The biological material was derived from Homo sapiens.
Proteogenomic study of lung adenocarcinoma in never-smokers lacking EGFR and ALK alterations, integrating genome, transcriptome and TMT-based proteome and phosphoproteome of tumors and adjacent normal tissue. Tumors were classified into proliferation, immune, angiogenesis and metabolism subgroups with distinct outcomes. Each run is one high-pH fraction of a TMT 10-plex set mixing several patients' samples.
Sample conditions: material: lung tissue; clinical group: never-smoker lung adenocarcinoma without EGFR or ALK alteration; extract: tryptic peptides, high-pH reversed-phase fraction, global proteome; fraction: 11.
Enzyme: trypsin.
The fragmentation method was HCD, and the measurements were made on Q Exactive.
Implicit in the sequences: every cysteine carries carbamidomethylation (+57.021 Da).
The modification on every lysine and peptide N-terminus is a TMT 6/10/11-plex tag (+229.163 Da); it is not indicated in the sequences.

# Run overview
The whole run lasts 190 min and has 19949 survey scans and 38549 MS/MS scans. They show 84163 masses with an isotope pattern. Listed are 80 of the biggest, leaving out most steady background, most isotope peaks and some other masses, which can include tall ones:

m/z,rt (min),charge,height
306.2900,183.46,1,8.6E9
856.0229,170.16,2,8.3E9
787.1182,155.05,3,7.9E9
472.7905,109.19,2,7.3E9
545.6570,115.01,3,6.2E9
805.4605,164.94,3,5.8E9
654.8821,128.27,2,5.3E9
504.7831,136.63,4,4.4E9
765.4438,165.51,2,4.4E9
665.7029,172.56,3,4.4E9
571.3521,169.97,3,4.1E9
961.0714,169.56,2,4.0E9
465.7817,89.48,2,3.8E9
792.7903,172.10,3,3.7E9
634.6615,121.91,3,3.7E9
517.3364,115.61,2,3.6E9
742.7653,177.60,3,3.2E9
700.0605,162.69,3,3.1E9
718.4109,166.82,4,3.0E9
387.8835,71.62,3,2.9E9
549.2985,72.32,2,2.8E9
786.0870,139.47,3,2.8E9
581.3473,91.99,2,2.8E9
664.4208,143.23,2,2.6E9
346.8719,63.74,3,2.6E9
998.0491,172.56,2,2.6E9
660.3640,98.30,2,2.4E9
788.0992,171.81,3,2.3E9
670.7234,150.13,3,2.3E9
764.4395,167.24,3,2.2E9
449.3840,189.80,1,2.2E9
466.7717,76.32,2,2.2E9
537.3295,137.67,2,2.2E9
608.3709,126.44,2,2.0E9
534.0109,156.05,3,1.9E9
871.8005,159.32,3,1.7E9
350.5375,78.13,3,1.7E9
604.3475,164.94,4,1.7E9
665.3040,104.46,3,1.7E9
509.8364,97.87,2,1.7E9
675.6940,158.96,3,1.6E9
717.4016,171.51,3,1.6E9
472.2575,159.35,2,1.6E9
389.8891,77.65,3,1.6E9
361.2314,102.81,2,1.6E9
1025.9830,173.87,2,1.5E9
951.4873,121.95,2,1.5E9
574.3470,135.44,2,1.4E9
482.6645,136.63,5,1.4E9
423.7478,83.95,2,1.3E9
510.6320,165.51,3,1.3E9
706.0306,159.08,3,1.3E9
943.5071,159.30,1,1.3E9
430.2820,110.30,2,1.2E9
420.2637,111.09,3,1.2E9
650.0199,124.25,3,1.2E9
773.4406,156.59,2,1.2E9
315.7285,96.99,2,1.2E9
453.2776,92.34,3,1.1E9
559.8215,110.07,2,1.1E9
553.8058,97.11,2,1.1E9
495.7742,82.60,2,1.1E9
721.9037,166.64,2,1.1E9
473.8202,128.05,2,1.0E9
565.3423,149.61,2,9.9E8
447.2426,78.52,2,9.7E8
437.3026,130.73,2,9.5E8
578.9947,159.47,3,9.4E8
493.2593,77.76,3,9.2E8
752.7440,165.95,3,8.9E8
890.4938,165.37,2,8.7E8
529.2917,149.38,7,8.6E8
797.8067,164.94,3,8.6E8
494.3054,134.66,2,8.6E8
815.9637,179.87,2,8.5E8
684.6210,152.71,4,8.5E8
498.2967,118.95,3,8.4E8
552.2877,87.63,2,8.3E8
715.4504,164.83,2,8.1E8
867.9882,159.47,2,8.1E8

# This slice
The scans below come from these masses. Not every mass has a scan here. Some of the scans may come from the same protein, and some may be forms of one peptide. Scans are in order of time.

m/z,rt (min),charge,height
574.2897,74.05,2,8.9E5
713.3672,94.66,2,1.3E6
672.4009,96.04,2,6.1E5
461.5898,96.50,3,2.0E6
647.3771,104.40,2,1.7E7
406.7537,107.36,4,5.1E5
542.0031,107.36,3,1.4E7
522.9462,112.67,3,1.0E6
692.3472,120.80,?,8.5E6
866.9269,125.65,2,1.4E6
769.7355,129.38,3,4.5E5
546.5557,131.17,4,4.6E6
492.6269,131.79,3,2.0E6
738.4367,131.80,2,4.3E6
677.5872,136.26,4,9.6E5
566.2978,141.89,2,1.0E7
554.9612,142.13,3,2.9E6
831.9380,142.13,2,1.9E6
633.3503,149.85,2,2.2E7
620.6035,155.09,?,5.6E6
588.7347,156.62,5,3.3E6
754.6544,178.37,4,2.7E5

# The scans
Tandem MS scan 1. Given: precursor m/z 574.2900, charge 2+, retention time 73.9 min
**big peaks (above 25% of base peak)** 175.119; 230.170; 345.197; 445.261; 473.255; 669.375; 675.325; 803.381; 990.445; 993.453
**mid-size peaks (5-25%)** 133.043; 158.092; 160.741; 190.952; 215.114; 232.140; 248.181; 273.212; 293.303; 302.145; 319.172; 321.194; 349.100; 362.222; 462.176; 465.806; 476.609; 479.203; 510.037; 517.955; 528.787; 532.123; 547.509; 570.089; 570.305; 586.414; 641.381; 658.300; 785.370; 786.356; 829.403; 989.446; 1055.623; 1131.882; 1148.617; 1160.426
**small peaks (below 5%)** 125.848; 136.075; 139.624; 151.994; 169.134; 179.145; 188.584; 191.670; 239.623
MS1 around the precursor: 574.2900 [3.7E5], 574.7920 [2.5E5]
Suggested sequence: DQPVCSGR [secure]
Fragment matches:
133.04  imm C(cam)
158.09  y1-NH3+
175.12  y1+
215.11  y2-NH3+
230.17  cleaved tag
232.14  y2+
302.15  y3-NH3+
319.17  y3+
345.20  b1+
445.26  a2+
462.18  y4-NH3+
473.26  b2+
479.20  y4+
570.31  b3+
641.38  a4+
658.30  y6-NH3+
669.38  b4+
675.33  y6+
785.37  y7-H2O+
786.36  y7-NH3+
803.38  y7+
829.40  b5+

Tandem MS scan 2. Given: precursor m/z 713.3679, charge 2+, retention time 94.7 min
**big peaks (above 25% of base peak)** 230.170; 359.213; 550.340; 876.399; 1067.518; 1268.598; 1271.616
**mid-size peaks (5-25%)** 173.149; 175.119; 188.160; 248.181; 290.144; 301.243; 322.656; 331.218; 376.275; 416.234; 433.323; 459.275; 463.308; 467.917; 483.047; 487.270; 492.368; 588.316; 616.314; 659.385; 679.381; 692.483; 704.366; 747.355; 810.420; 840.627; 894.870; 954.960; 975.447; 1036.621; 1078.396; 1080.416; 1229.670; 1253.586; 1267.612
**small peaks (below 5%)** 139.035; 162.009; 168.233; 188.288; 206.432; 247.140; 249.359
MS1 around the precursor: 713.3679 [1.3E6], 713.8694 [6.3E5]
Suggested sequence: EGAEMESSK [secure]
Fragment matches:
230.17  cleaved tag
331.22  a1+
359.21  b1+
376.28  y1+
416.23  b2+
459.28  a3+
463.31  y2+
487.27  b3+
550.34  y3+
588.32  a4+
616.31  b4+
679.38  y4+
704.37  parent-H2O++
747.36  b5+
810.42  y5+
876.40  b6+
1067.52  y8+

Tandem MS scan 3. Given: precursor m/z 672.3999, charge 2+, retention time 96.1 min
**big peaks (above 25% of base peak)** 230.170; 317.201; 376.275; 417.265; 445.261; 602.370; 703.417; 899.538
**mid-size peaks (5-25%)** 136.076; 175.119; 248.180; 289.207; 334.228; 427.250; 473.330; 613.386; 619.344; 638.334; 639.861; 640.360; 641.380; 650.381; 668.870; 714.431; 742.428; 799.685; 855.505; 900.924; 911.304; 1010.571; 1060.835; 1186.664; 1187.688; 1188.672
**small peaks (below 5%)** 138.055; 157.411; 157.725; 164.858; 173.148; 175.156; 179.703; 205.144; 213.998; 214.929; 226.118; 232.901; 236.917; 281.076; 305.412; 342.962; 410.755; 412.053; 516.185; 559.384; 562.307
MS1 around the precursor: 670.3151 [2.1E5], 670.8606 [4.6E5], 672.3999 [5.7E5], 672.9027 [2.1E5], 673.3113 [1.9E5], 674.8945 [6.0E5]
Suggested sequence: SQPVTPEK [probable]
Fragment matches:
226.12  int(QP)
230.17  cleaved tag
289.21  a1+
317.20  b1+
376.28  y1+
417.27  a2+
427.25  b2-H2O+
445.26  b2+
602.37  y3+
613.39  a4+
641.38  b4+
703.42  y4+
714.43  a5+
742.43  b5+
899.54  y6+
1010.57  y7-NH3+

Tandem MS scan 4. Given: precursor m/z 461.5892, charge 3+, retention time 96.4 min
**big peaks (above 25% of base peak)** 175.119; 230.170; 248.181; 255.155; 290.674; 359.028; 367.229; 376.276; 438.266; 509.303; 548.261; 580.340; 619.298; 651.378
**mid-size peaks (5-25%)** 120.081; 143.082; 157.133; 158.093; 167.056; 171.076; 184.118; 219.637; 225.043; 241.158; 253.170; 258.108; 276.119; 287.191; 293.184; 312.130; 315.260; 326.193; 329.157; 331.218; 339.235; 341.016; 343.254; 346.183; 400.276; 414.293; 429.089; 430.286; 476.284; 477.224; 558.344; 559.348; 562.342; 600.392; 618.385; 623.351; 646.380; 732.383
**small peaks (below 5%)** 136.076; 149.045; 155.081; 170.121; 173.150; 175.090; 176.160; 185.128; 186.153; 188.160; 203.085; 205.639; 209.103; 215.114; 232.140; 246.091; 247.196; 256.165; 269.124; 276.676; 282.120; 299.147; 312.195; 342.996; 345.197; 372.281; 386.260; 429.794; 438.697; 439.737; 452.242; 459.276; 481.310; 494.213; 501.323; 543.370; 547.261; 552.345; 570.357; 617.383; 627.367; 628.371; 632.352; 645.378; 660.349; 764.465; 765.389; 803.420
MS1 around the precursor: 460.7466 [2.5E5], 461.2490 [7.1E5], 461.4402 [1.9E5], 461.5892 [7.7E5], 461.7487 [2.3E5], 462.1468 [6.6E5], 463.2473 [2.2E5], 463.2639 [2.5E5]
Suggested sequence: HAAAALAAMNGR [secure]
Fragment matches:
143.08  int(AA)
157.13  int(AL-CO)
158.09  y1-NH3+
175.09  int(AM-CO)
175.12  y1+
184.12  b1++
185.13  int(AL)
203.09  int(AM)
215.11  y2-NH3+
219.64  b2++
230.17  cleaved tag
232.14  y2+
246.09  int(MN)
255.16  b3++
256.17  int(AAL)
290.67  b4++
326.19  b5++
329.16  y3-NH3+
339.24  a1+
346.18  y3+
367.23  b1+
438.27  b2+
477.22  y4+
481.31  a3+
509.30  b3+
548.26  y5+
552.35  a4+
580.34  b4+
619.30  y6+
651.38  b5+
732.38  y7+
764.47  b6+
803.42  y8+

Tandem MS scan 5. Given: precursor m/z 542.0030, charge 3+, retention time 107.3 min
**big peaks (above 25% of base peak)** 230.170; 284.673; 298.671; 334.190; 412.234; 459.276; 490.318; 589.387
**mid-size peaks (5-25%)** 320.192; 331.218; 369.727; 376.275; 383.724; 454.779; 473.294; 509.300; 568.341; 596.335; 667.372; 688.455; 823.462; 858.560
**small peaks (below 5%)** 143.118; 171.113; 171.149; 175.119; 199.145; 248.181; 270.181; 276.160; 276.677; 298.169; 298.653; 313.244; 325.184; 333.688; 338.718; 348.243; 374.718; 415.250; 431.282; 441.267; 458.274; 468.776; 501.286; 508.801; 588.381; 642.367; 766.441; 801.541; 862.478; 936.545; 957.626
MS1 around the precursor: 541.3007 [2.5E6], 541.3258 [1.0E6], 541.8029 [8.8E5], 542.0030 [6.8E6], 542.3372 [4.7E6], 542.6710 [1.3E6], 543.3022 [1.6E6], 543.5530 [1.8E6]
Suggested sequence: TQHAVGIVVNK [secure]
Fragment matches:
143.12  int(AV-CO)
171.11  int(AV)
171.15  int(VV-CO)
199.15  int(VV)
230.17  cleaved tag
270.18  int(VGI)
298.67  b3++
325.18  b4-H2O++
331.22  b1+
334.19  b4++
374.72  b5-H2O++
376.28  y1+
383.72  b5++
412.23  b6++
431.28  a2+
441.27  b2-H2O+
459.28  b2+
468.78  b7++
473.29  y2-NH3+
490.32  y2+
509.30  b8-H2O++
568.34  a3+
589.39  y3+
596.34  b3+
667.37  b4+
688.46  y4+
766.44  b5+
801.54  y5+
823.46  b6+
858.56  y6+
936.55  b7+
957.63  y7+

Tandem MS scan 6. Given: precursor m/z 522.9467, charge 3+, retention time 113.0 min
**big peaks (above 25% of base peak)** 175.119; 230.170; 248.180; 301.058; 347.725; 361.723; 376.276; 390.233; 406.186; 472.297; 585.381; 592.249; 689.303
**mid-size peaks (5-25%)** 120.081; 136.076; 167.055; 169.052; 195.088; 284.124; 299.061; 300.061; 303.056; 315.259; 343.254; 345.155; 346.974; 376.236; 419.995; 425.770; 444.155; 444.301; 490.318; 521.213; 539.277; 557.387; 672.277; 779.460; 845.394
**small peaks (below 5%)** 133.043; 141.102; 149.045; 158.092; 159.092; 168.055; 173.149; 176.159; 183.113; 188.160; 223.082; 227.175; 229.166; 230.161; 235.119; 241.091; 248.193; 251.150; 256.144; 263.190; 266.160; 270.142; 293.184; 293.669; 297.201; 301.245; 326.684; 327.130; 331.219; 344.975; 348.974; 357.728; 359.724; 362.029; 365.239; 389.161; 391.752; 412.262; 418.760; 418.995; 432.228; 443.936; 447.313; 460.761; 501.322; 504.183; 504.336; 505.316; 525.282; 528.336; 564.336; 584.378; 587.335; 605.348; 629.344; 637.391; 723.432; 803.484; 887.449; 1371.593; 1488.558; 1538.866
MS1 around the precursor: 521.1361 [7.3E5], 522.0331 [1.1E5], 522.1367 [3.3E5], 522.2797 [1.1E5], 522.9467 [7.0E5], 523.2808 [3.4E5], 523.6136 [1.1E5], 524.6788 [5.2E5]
Suggested sequence: IEIHGVPADCAR [secure]
Fragment matches:
133.04  imm C(cam)
158.09  y1-NH3+
175.12  y1+
195.09  int(HG)
230.17  cleaved tag
251.15  int(IH)
284.12  int(PAD)
315.26  a1+
343.25  b1+
345.16  y6++
361.72  b4++
389.16  y3-NH3+
390.23  b5++
406.19  y3+
444.16  int(PADC)
444.30  a2+
472.30  b2+
504.18  y4-NH3+
521.21  y4+
557.39  a3+
585.38  b3+
592.25  y5+
672.28  y6-NH3+
689.30  y6+
779.46  b5+
845.39  y8+

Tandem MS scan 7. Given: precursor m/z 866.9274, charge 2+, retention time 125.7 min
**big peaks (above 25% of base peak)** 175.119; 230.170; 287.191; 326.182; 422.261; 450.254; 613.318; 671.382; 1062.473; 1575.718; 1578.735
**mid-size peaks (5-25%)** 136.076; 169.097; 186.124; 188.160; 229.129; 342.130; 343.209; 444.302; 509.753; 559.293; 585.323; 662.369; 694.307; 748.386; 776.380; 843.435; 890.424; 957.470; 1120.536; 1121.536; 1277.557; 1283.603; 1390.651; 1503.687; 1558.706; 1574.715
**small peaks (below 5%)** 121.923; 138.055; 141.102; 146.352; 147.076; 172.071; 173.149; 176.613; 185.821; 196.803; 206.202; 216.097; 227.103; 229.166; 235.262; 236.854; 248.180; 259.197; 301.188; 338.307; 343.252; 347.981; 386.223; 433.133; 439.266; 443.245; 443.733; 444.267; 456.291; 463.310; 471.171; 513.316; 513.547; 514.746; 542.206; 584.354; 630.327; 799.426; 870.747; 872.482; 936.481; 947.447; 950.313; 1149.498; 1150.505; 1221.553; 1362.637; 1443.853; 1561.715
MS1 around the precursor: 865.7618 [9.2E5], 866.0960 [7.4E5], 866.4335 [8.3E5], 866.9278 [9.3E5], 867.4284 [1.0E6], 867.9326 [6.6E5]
Suggested sequence: GYYYNGDSAGLPAR [secure]
Fragment matches:
136.08  imm Y
141.10  int(PA-CO)
169.10  int(PA)
172.07  int(NG)
175.12  y1+
216.10  int(SAG)
229.13  y2-NH3+
230.17  cleaved tag
259.20  a1+
287.19  b1+
326.18  y3-NH3+
343.21  y3+
422.26  a2+
439.27  y4-NH3+
450.25  b2+
456.29  y4+
513.32  y5+
584.35  y6+
585.32  a3+
613.32  b3+
671.38  y7+
748.39  a4+
776.38  b4+
843.44  y9+
890.42  b5+
947.45  b6+
957.47  y10+
1062.47  b7+
1120.54  y11+
1121.54  y11+ iso1
1149.50  b8+
1150.51  b8+ iso1
1277.56  b10+
1283.60  y12+
1390.65  b11+

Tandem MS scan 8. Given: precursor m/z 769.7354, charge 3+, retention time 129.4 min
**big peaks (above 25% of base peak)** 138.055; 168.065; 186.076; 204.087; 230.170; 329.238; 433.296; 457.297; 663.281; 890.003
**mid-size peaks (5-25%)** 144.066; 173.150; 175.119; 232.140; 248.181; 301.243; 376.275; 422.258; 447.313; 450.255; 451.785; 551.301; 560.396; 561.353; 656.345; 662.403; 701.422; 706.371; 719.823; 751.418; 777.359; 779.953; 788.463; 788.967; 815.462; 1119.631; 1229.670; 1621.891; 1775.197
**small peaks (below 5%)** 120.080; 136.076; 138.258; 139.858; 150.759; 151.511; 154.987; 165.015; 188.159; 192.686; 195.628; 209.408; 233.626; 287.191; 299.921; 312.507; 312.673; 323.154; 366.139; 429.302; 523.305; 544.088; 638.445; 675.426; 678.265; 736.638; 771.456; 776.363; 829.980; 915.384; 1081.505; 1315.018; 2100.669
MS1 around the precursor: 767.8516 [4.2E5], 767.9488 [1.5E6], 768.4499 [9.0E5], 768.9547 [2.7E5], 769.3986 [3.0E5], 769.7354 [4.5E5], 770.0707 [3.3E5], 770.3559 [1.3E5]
Suggested sequence: VQPFN[Glycan:HexNAc2Hex2]VTQGK via the M+1 peak [probable]
Fragment matches:
120.08  imm F
138.06  HexNAc fragment oxonium
144.07  HexNAc fragment oxonium
168.07  HexNAc-2H2O oxonium
186.08  HexNAc-H2O oxonium
204.09  HexNAc oxonium
230.17  cleaved tag
301.24  a1+
329.24  b1+
366.14  HexHexNAc oxonium
376.28  y1+
429.30  a2+
433.30  y2+
457.30  b2+
561.35  y3+
662.40  y4+
701.42  b4+
788.46  Y0++
788.97  Y0++ iso1
815.46  b5+
890.00  Y1++
1119.63  y8+

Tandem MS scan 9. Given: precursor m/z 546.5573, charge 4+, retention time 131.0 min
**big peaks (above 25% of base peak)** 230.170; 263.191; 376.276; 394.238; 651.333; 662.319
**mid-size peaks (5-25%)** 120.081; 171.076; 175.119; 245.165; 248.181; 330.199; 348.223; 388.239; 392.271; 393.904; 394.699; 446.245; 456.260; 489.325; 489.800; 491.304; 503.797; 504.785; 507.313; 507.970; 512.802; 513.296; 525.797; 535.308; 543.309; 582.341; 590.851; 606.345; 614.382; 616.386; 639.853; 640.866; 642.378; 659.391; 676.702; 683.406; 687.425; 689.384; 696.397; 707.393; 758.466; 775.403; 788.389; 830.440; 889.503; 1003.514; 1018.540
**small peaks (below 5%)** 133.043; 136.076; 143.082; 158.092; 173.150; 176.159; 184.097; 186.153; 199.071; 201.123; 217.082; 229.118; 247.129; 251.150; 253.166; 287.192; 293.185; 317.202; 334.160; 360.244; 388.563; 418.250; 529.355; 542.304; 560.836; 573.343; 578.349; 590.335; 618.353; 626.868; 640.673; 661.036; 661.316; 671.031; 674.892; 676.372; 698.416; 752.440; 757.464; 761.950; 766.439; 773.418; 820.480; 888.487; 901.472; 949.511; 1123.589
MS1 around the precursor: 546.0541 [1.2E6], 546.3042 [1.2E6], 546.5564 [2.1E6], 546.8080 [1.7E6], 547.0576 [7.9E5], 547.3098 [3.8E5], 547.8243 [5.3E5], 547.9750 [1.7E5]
Suggested sequence: SETDLLDIRSEYKR [secure]
Fragment matches:
136.08  imm Y
158.09  y1-NH3+
175.12  y1+
230.17  cleaved tag
317.20  b1+
348.22  y3++
394.24  y7+++
418.25  a2+
446.25  b2+
456.26  y5++
507.97  y10+++
525.80  y6-NH3++
542.30  parent-NH3++++
582.34  y7-NH3++
590.85  y7++
639.85  y8-NH3++
662.32  b4+
696.40  y9-NH3++
752.44  y10-H2O++
775.40  b5+
888.49  b6+
1003.51  b7+

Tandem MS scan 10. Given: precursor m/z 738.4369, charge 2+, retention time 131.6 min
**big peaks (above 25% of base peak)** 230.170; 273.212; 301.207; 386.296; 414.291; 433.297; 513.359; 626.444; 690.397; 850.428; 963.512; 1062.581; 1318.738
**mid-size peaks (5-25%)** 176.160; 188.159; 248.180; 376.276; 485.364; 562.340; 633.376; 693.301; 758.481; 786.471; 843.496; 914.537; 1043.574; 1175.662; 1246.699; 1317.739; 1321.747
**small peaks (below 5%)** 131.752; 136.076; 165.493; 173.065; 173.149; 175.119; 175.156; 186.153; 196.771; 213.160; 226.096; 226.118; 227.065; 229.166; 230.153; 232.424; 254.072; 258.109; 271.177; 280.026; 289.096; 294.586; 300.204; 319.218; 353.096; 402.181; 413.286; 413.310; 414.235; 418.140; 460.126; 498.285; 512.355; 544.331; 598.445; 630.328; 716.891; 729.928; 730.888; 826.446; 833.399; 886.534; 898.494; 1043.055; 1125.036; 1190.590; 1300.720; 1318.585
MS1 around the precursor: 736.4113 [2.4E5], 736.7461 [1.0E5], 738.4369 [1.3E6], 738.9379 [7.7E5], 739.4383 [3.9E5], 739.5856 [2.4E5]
Suggested sequence: AIVICGAEGK [secure]
Fragment matches:
213.16  int(IV)
230.17  cleaved tag
258.11  int(GAE)
273.21  a1+
289.10  int(CGA)
301.21  b1+
376.28  y1+
386.30  a2+
402.18  int(ICGA)
414.29  b2+
418.14  int(CGAE)
433.30  y2+
485.36  a3+
513.36  b3+
544.33  y3-H2O+
562.34  y3+
598.45  a4+
626.44  b4+
633.38  y4+
690.40  y5+
729.93  parent-NH3++
758.48  a5+
786.47  b5+
833.40  y6-NH3+
843.50  b6+
850.43  y6+
886.53  a7+
914.54  b7+
963.51  y7+
1043.57  b8+
1062.58  y8+
1175.66  y9+

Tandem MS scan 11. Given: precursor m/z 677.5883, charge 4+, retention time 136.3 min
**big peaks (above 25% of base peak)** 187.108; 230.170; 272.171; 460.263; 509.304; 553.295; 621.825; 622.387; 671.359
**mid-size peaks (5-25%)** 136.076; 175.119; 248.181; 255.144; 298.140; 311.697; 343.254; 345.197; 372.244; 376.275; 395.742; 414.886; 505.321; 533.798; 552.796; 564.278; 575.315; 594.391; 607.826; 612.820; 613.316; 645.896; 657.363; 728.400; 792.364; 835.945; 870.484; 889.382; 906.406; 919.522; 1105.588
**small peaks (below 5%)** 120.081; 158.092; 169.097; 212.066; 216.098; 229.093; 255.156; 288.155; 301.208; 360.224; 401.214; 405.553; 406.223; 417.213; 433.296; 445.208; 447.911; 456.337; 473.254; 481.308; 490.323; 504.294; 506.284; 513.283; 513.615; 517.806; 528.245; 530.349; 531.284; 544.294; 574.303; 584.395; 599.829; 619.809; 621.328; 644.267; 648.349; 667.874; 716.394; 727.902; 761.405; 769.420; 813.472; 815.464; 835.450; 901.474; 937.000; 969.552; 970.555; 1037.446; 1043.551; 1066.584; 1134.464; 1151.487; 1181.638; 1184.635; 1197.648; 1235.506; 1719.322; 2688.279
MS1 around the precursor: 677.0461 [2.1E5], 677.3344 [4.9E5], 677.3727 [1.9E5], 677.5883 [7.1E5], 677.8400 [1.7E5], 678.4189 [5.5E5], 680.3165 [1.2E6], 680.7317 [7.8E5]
Suggested sequence: DQTIRFDHVITNMNNNYEPR via the M+1 peak [secure]
Fragment matches:
120.08  imm F
136.08  imm Y
158.09  y1-NH3+
175.12  y1+
216.10  int(TN)
229.09  int(NN)
230.17  cleaved tag
255.14  y2-NH3+
272.17  y2+
345.20  b1+
401.21  y3+
414.89  b8+++
447.91  b9+++
473.25  b2+
544.29  b7-H2O++
553.30  b7++
564.28  y4+
574.30  b3+
612.82  b8-H2O++
613.32  b8-NH3++
621.83  b8++
671.36  b9++
727.90  b10++
728.40  b10++ iso1
769.42  b11-H2O++
792.36  y6+
835.45  b12++
835.95  b12++ iso1
889.38  y7-NH3+
906.41  y7+
1037.45  y8+
1105.59  b7+
1134.46  y9-NH3+
1151.49  y9+
1235.51  y10-NH3+

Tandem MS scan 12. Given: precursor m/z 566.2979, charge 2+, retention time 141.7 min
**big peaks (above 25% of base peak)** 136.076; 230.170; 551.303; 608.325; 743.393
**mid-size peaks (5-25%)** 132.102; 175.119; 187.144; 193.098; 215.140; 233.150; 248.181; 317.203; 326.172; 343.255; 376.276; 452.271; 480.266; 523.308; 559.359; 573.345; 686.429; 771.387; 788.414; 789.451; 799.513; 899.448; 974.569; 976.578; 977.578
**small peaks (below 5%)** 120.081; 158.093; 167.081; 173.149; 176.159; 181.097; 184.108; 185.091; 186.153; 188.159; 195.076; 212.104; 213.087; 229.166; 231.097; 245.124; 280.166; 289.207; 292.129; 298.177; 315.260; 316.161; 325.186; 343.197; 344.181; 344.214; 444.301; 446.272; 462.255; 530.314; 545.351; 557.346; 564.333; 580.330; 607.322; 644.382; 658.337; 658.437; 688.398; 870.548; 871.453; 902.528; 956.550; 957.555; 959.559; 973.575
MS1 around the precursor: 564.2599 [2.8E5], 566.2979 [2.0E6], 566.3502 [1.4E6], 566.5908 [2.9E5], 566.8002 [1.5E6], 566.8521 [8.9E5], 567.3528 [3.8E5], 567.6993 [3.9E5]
Suggested sequence: SYAGYQTL [secure]
Fragment matches:
132.10  y1+
136.08  imm Y
215.14  y2-H2O+
230.17  cleaved tag
233.15  y2+
289.21  a1+
292.13  int(YQ)
317.20  b1+
343.20  y3-H2O+
344.18  y3-NH3+
452.27  a2+
462.26  b2-H2O+
480.27  b2+
523.31  a3+
551.30  b3+
580.33  a4+
608.33  b4+
743.39  a5+
771.39  b5+
871.45  a6+
899.45  b6+

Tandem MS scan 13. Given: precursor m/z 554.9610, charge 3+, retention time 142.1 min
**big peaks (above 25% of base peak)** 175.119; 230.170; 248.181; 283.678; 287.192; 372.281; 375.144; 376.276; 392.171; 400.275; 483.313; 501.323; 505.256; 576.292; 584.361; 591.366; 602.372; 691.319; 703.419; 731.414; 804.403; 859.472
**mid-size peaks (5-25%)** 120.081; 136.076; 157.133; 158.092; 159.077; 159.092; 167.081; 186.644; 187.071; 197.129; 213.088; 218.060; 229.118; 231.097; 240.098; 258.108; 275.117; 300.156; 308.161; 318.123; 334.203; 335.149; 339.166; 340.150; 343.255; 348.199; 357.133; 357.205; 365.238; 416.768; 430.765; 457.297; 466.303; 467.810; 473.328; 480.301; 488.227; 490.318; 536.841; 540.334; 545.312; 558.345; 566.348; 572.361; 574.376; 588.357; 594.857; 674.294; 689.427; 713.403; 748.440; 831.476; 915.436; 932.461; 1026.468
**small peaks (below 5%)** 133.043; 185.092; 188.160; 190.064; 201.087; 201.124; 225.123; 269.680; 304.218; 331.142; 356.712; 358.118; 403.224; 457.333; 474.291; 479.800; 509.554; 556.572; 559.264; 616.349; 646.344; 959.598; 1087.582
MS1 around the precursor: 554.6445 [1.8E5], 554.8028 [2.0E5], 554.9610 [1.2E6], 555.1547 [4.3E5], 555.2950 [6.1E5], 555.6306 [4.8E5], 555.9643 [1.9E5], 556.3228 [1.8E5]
Suggested sequence: GITTEQLDALGCR [secure]
Fragment matches:
133.04  imm C(cam)
158.09  y1-NH3+
159.08  int(DA-CO)
175.12  y1+
187.07  int(DA)
190.06  int(GC-CO)
201.12  int(LD-CO)
213.09  int(TE-H2O)
218.06  int(GC)
229.12  int(LD)
230.17  cleaved tag
231.10  int(TE)
240.10  int(EQ-H2O)
258.11  int(EQ)
287.19  b1+
300.16  int(LDA)
318.12  y2-NH3+
331.14  int(LGC)
335.15  y2+
372.28  a2+
375.14  y3-NH3+
392.17  y3+
400.28  b2+
473.33  a3+
483.31  b3-H2O+
488.23  y4-NH3+
501.32  b3+
505.26  y4+
559.26  y5-NH3+
574.38  a4+
576.29  y5+
584.36  b4-H2O+
602.37  b4+
674.29  y6-NH3+
691.32  y6+
703.42  a5+
713.40  b5-H2O+
731.41  b5+
804.40  y7+
831.48  a6+
859.47  b6+
915.44  y8-NH3+
932.46  y8+
1087.58  b8+

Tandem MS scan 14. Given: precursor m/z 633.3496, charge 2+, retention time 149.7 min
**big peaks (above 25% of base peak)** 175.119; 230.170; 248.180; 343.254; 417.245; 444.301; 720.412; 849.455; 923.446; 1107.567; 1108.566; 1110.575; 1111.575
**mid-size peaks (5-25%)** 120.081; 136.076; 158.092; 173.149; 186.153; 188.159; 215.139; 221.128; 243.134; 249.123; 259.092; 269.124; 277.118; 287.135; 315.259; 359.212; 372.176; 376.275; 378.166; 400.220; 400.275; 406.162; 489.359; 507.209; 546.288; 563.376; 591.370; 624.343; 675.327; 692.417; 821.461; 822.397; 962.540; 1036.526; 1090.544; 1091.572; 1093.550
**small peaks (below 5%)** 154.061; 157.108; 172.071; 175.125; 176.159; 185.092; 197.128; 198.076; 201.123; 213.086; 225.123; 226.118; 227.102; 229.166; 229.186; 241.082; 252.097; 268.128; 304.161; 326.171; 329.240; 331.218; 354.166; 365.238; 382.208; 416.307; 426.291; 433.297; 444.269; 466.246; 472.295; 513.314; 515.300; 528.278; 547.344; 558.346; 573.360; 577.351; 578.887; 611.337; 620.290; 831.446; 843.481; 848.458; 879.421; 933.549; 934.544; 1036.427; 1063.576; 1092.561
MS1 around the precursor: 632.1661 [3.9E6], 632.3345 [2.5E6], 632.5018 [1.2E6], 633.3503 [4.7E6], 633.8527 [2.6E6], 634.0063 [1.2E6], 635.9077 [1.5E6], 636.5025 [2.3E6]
Suggested sequence: LTFEELER [secure]
Fragment matches:
120.08  imm F
157.11  y1-H2O+
158.09  y1-NH3+
175.12  y1+
215.14  int(EL-CO)
221.13  int(TF-CO)
225.12  int(EL-H2O)
230.17  cleaved tag
241.08  int(EE-H2O)
243.13  int(EL)
249.12  int(TF)
259.09  int(EE)
277.12  int(FE)
287.14  y2-NH3+
304.16  y2+
315.26  a1+
343.25  b1+
354.17  int(EEL-H2O)
372.18  int(EEL)
378.17  int(TFE)
400.22  y3-NH3+
406.16  int(FEE)
416.31  a2+
417.25  y3+
426.29  b2-H2O+
444.30  b2+
507.21  int(TFEE)
528.28  y4-H2O+
546.29  y4+
563.38  a3+
573.36  b3-H2O+
591.37  b3+
624.34  parent-H2O++
675.33  y5+
692.42  a4+
720.41  b4+
821.46  a5+
822.40  y6+
831.45  b5-H2O+
849.46  b5+
923.45  y7+
934.54  a6+
962.54  b6+
1091.57  b7+

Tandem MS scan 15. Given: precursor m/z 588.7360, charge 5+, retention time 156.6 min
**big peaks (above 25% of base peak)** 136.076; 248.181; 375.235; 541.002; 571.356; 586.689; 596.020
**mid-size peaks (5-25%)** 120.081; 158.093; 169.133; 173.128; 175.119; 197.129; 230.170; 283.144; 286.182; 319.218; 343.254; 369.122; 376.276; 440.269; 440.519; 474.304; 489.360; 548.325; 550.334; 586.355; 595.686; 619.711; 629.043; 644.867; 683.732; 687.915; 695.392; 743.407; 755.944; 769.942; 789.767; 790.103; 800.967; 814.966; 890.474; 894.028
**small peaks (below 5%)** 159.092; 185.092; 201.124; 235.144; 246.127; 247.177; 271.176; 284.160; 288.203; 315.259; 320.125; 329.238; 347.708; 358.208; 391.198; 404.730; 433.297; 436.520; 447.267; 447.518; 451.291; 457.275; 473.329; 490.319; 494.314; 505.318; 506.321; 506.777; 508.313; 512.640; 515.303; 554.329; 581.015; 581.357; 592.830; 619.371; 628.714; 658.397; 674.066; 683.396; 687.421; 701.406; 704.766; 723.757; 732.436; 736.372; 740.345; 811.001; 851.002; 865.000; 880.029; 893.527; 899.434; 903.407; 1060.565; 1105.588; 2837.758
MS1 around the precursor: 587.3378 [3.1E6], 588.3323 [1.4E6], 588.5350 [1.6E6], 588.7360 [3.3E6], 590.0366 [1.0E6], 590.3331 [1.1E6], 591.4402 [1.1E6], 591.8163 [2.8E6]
Suggested sequence: no peptide assigned

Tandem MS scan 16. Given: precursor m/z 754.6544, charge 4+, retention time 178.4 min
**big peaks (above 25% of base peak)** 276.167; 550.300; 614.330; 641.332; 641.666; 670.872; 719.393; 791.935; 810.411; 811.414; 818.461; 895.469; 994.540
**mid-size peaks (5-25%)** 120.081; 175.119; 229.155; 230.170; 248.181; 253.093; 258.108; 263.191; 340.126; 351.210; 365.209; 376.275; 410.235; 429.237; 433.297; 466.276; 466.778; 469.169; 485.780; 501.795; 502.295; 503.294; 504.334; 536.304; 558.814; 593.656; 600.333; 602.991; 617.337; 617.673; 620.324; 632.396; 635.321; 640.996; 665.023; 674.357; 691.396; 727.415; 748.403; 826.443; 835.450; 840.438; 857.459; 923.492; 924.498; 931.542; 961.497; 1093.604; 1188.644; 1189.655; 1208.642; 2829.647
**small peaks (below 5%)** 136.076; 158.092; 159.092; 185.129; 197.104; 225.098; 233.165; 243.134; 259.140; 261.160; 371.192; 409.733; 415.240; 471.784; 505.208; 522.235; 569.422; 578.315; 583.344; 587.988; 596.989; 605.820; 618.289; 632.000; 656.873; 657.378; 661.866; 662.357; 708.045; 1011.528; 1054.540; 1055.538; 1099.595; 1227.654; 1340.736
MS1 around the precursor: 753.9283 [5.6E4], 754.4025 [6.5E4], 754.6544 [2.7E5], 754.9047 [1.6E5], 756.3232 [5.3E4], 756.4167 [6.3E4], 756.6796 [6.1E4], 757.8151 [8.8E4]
Suggested sequence: RDVEQLEQLIESHDVVFLLMDTR via the M+1 peak [secure]
Fragment matches:
120.08  imm F
158.09  y1-NH3+
175.12  y1+
197.10  int(SH-CO)
225.10  int(SH)
230.17  cleaved tag
233.17  int(FL-CO)
243.13  int(LE)
253.09  int(HD)
258.11  int(EQ)
259.14  y2-NH3+
261.16  int(FL)
276.17  y2+
340.13  int(SHD)
365.21  b4++
371.19  int(EQL)
429.24  b5++
469.17  int(ESHD)
485.78  b6++
505.21  y4-NH3+
522.24  y4+
550.30  b7++
583.34  b3-NH3+
602.99  b13+++
605.82  b8-NH3++
614.33  b8++
618.29  y5-NH3+
635.32  y5+
641.33  b14+++
641.67  b14+++ iso1
661.87  b9-H2O++
662.36  b9-NH3++
670.87  b9++
674.36  b15+++
727.42  b10++
748.40  y6+
791.94  b11++
826.44  b12-H2O++
835.45  b12++
840.44  b5-NH3+
895.47  y7+
961.50  b14++
994.54  y8+
1093.60  y9+
1099.60  b7+
1208.64  y10+
1227.65  b8+
1340.74  b9+

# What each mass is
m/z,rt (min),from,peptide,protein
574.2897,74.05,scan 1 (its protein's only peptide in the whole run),DQPVCSGR,ITGB8 (rests on one peptide)
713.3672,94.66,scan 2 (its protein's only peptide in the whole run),EGAEMESSK,SIL1 (rests on one peptide)
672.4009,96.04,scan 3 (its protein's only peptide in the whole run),SQPVTPEK,TERF1 (rests on one peptide)
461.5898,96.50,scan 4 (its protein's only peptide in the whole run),HAAAALAAMNGR,TIA1 (rests on one peptide)
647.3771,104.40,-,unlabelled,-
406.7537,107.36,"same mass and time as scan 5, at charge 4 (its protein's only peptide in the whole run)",TQHAVGIVVNK,RPL21 (rests on one peptide)
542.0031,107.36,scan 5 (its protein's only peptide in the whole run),TQHAVGIVVNK,RPL21 (rests on one peptide)
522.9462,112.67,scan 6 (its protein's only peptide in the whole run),IEIHGVPADCAR,PLCD3 (rests on one peptide)
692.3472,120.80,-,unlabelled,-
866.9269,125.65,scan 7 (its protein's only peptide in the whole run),GYYYNGDSAGLPAR,ATG7 (rests on one peptide)
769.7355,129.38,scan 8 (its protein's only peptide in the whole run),VQPFN[Glycan:HexNAc2Hex2]VTQGK via the M+1 peak,LAMP2 (or a close relative) (rests on one peptide)
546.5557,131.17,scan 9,SETDLLDIRSEYKR,ANXA11
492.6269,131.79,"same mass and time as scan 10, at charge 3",AIVICGAEGK,EHHADH
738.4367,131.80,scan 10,AIVICGAEGK,EHHADH
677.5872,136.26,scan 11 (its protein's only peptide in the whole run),DQTIRFDHVITNMNNNYEPR via the M+1 peak,C1QB (rests on one peptide)
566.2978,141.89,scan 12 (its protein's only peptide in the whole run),SYAGYQTL,LAMP2 (rests on one peptide)
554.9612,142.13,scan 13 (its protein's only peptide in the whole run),GITTEQLDALGCR,QTRT1 (rests on one peptide)
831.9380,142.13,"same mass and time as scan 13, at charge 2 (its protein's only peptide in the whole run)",GITTEQLDALGCR,QTRT1 (rests on one peptide)
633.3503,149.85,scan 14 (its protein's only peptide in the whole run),LTFEELER,NEXN (rests on one peptide)
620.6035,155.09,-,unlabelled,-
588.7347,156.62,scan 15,unlabelled,-
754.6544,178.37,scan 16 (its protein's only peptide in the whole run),RDVEQLEQLIESHDVVFLLMDTR via the M+1 peak,ATG7 (rests on one peptide)

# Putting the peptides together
- Scans 7 and 16: 2 peptides of Ubiquitin-like modifier-activating enzyme ATG7 (ATG7, O95352). These scans cover residues 49-62 and 456-478 of its 703 residues.
- Scans 8 and 12: 2 peptides of Isoform LAMP-2B of Lysosome-associated membrane glycoprotein 2 (LAMP2, P13473-2). These scans cover residues 352-361 and 403-410 of its 410 residues. 1 of the peptides could also come from a close relative.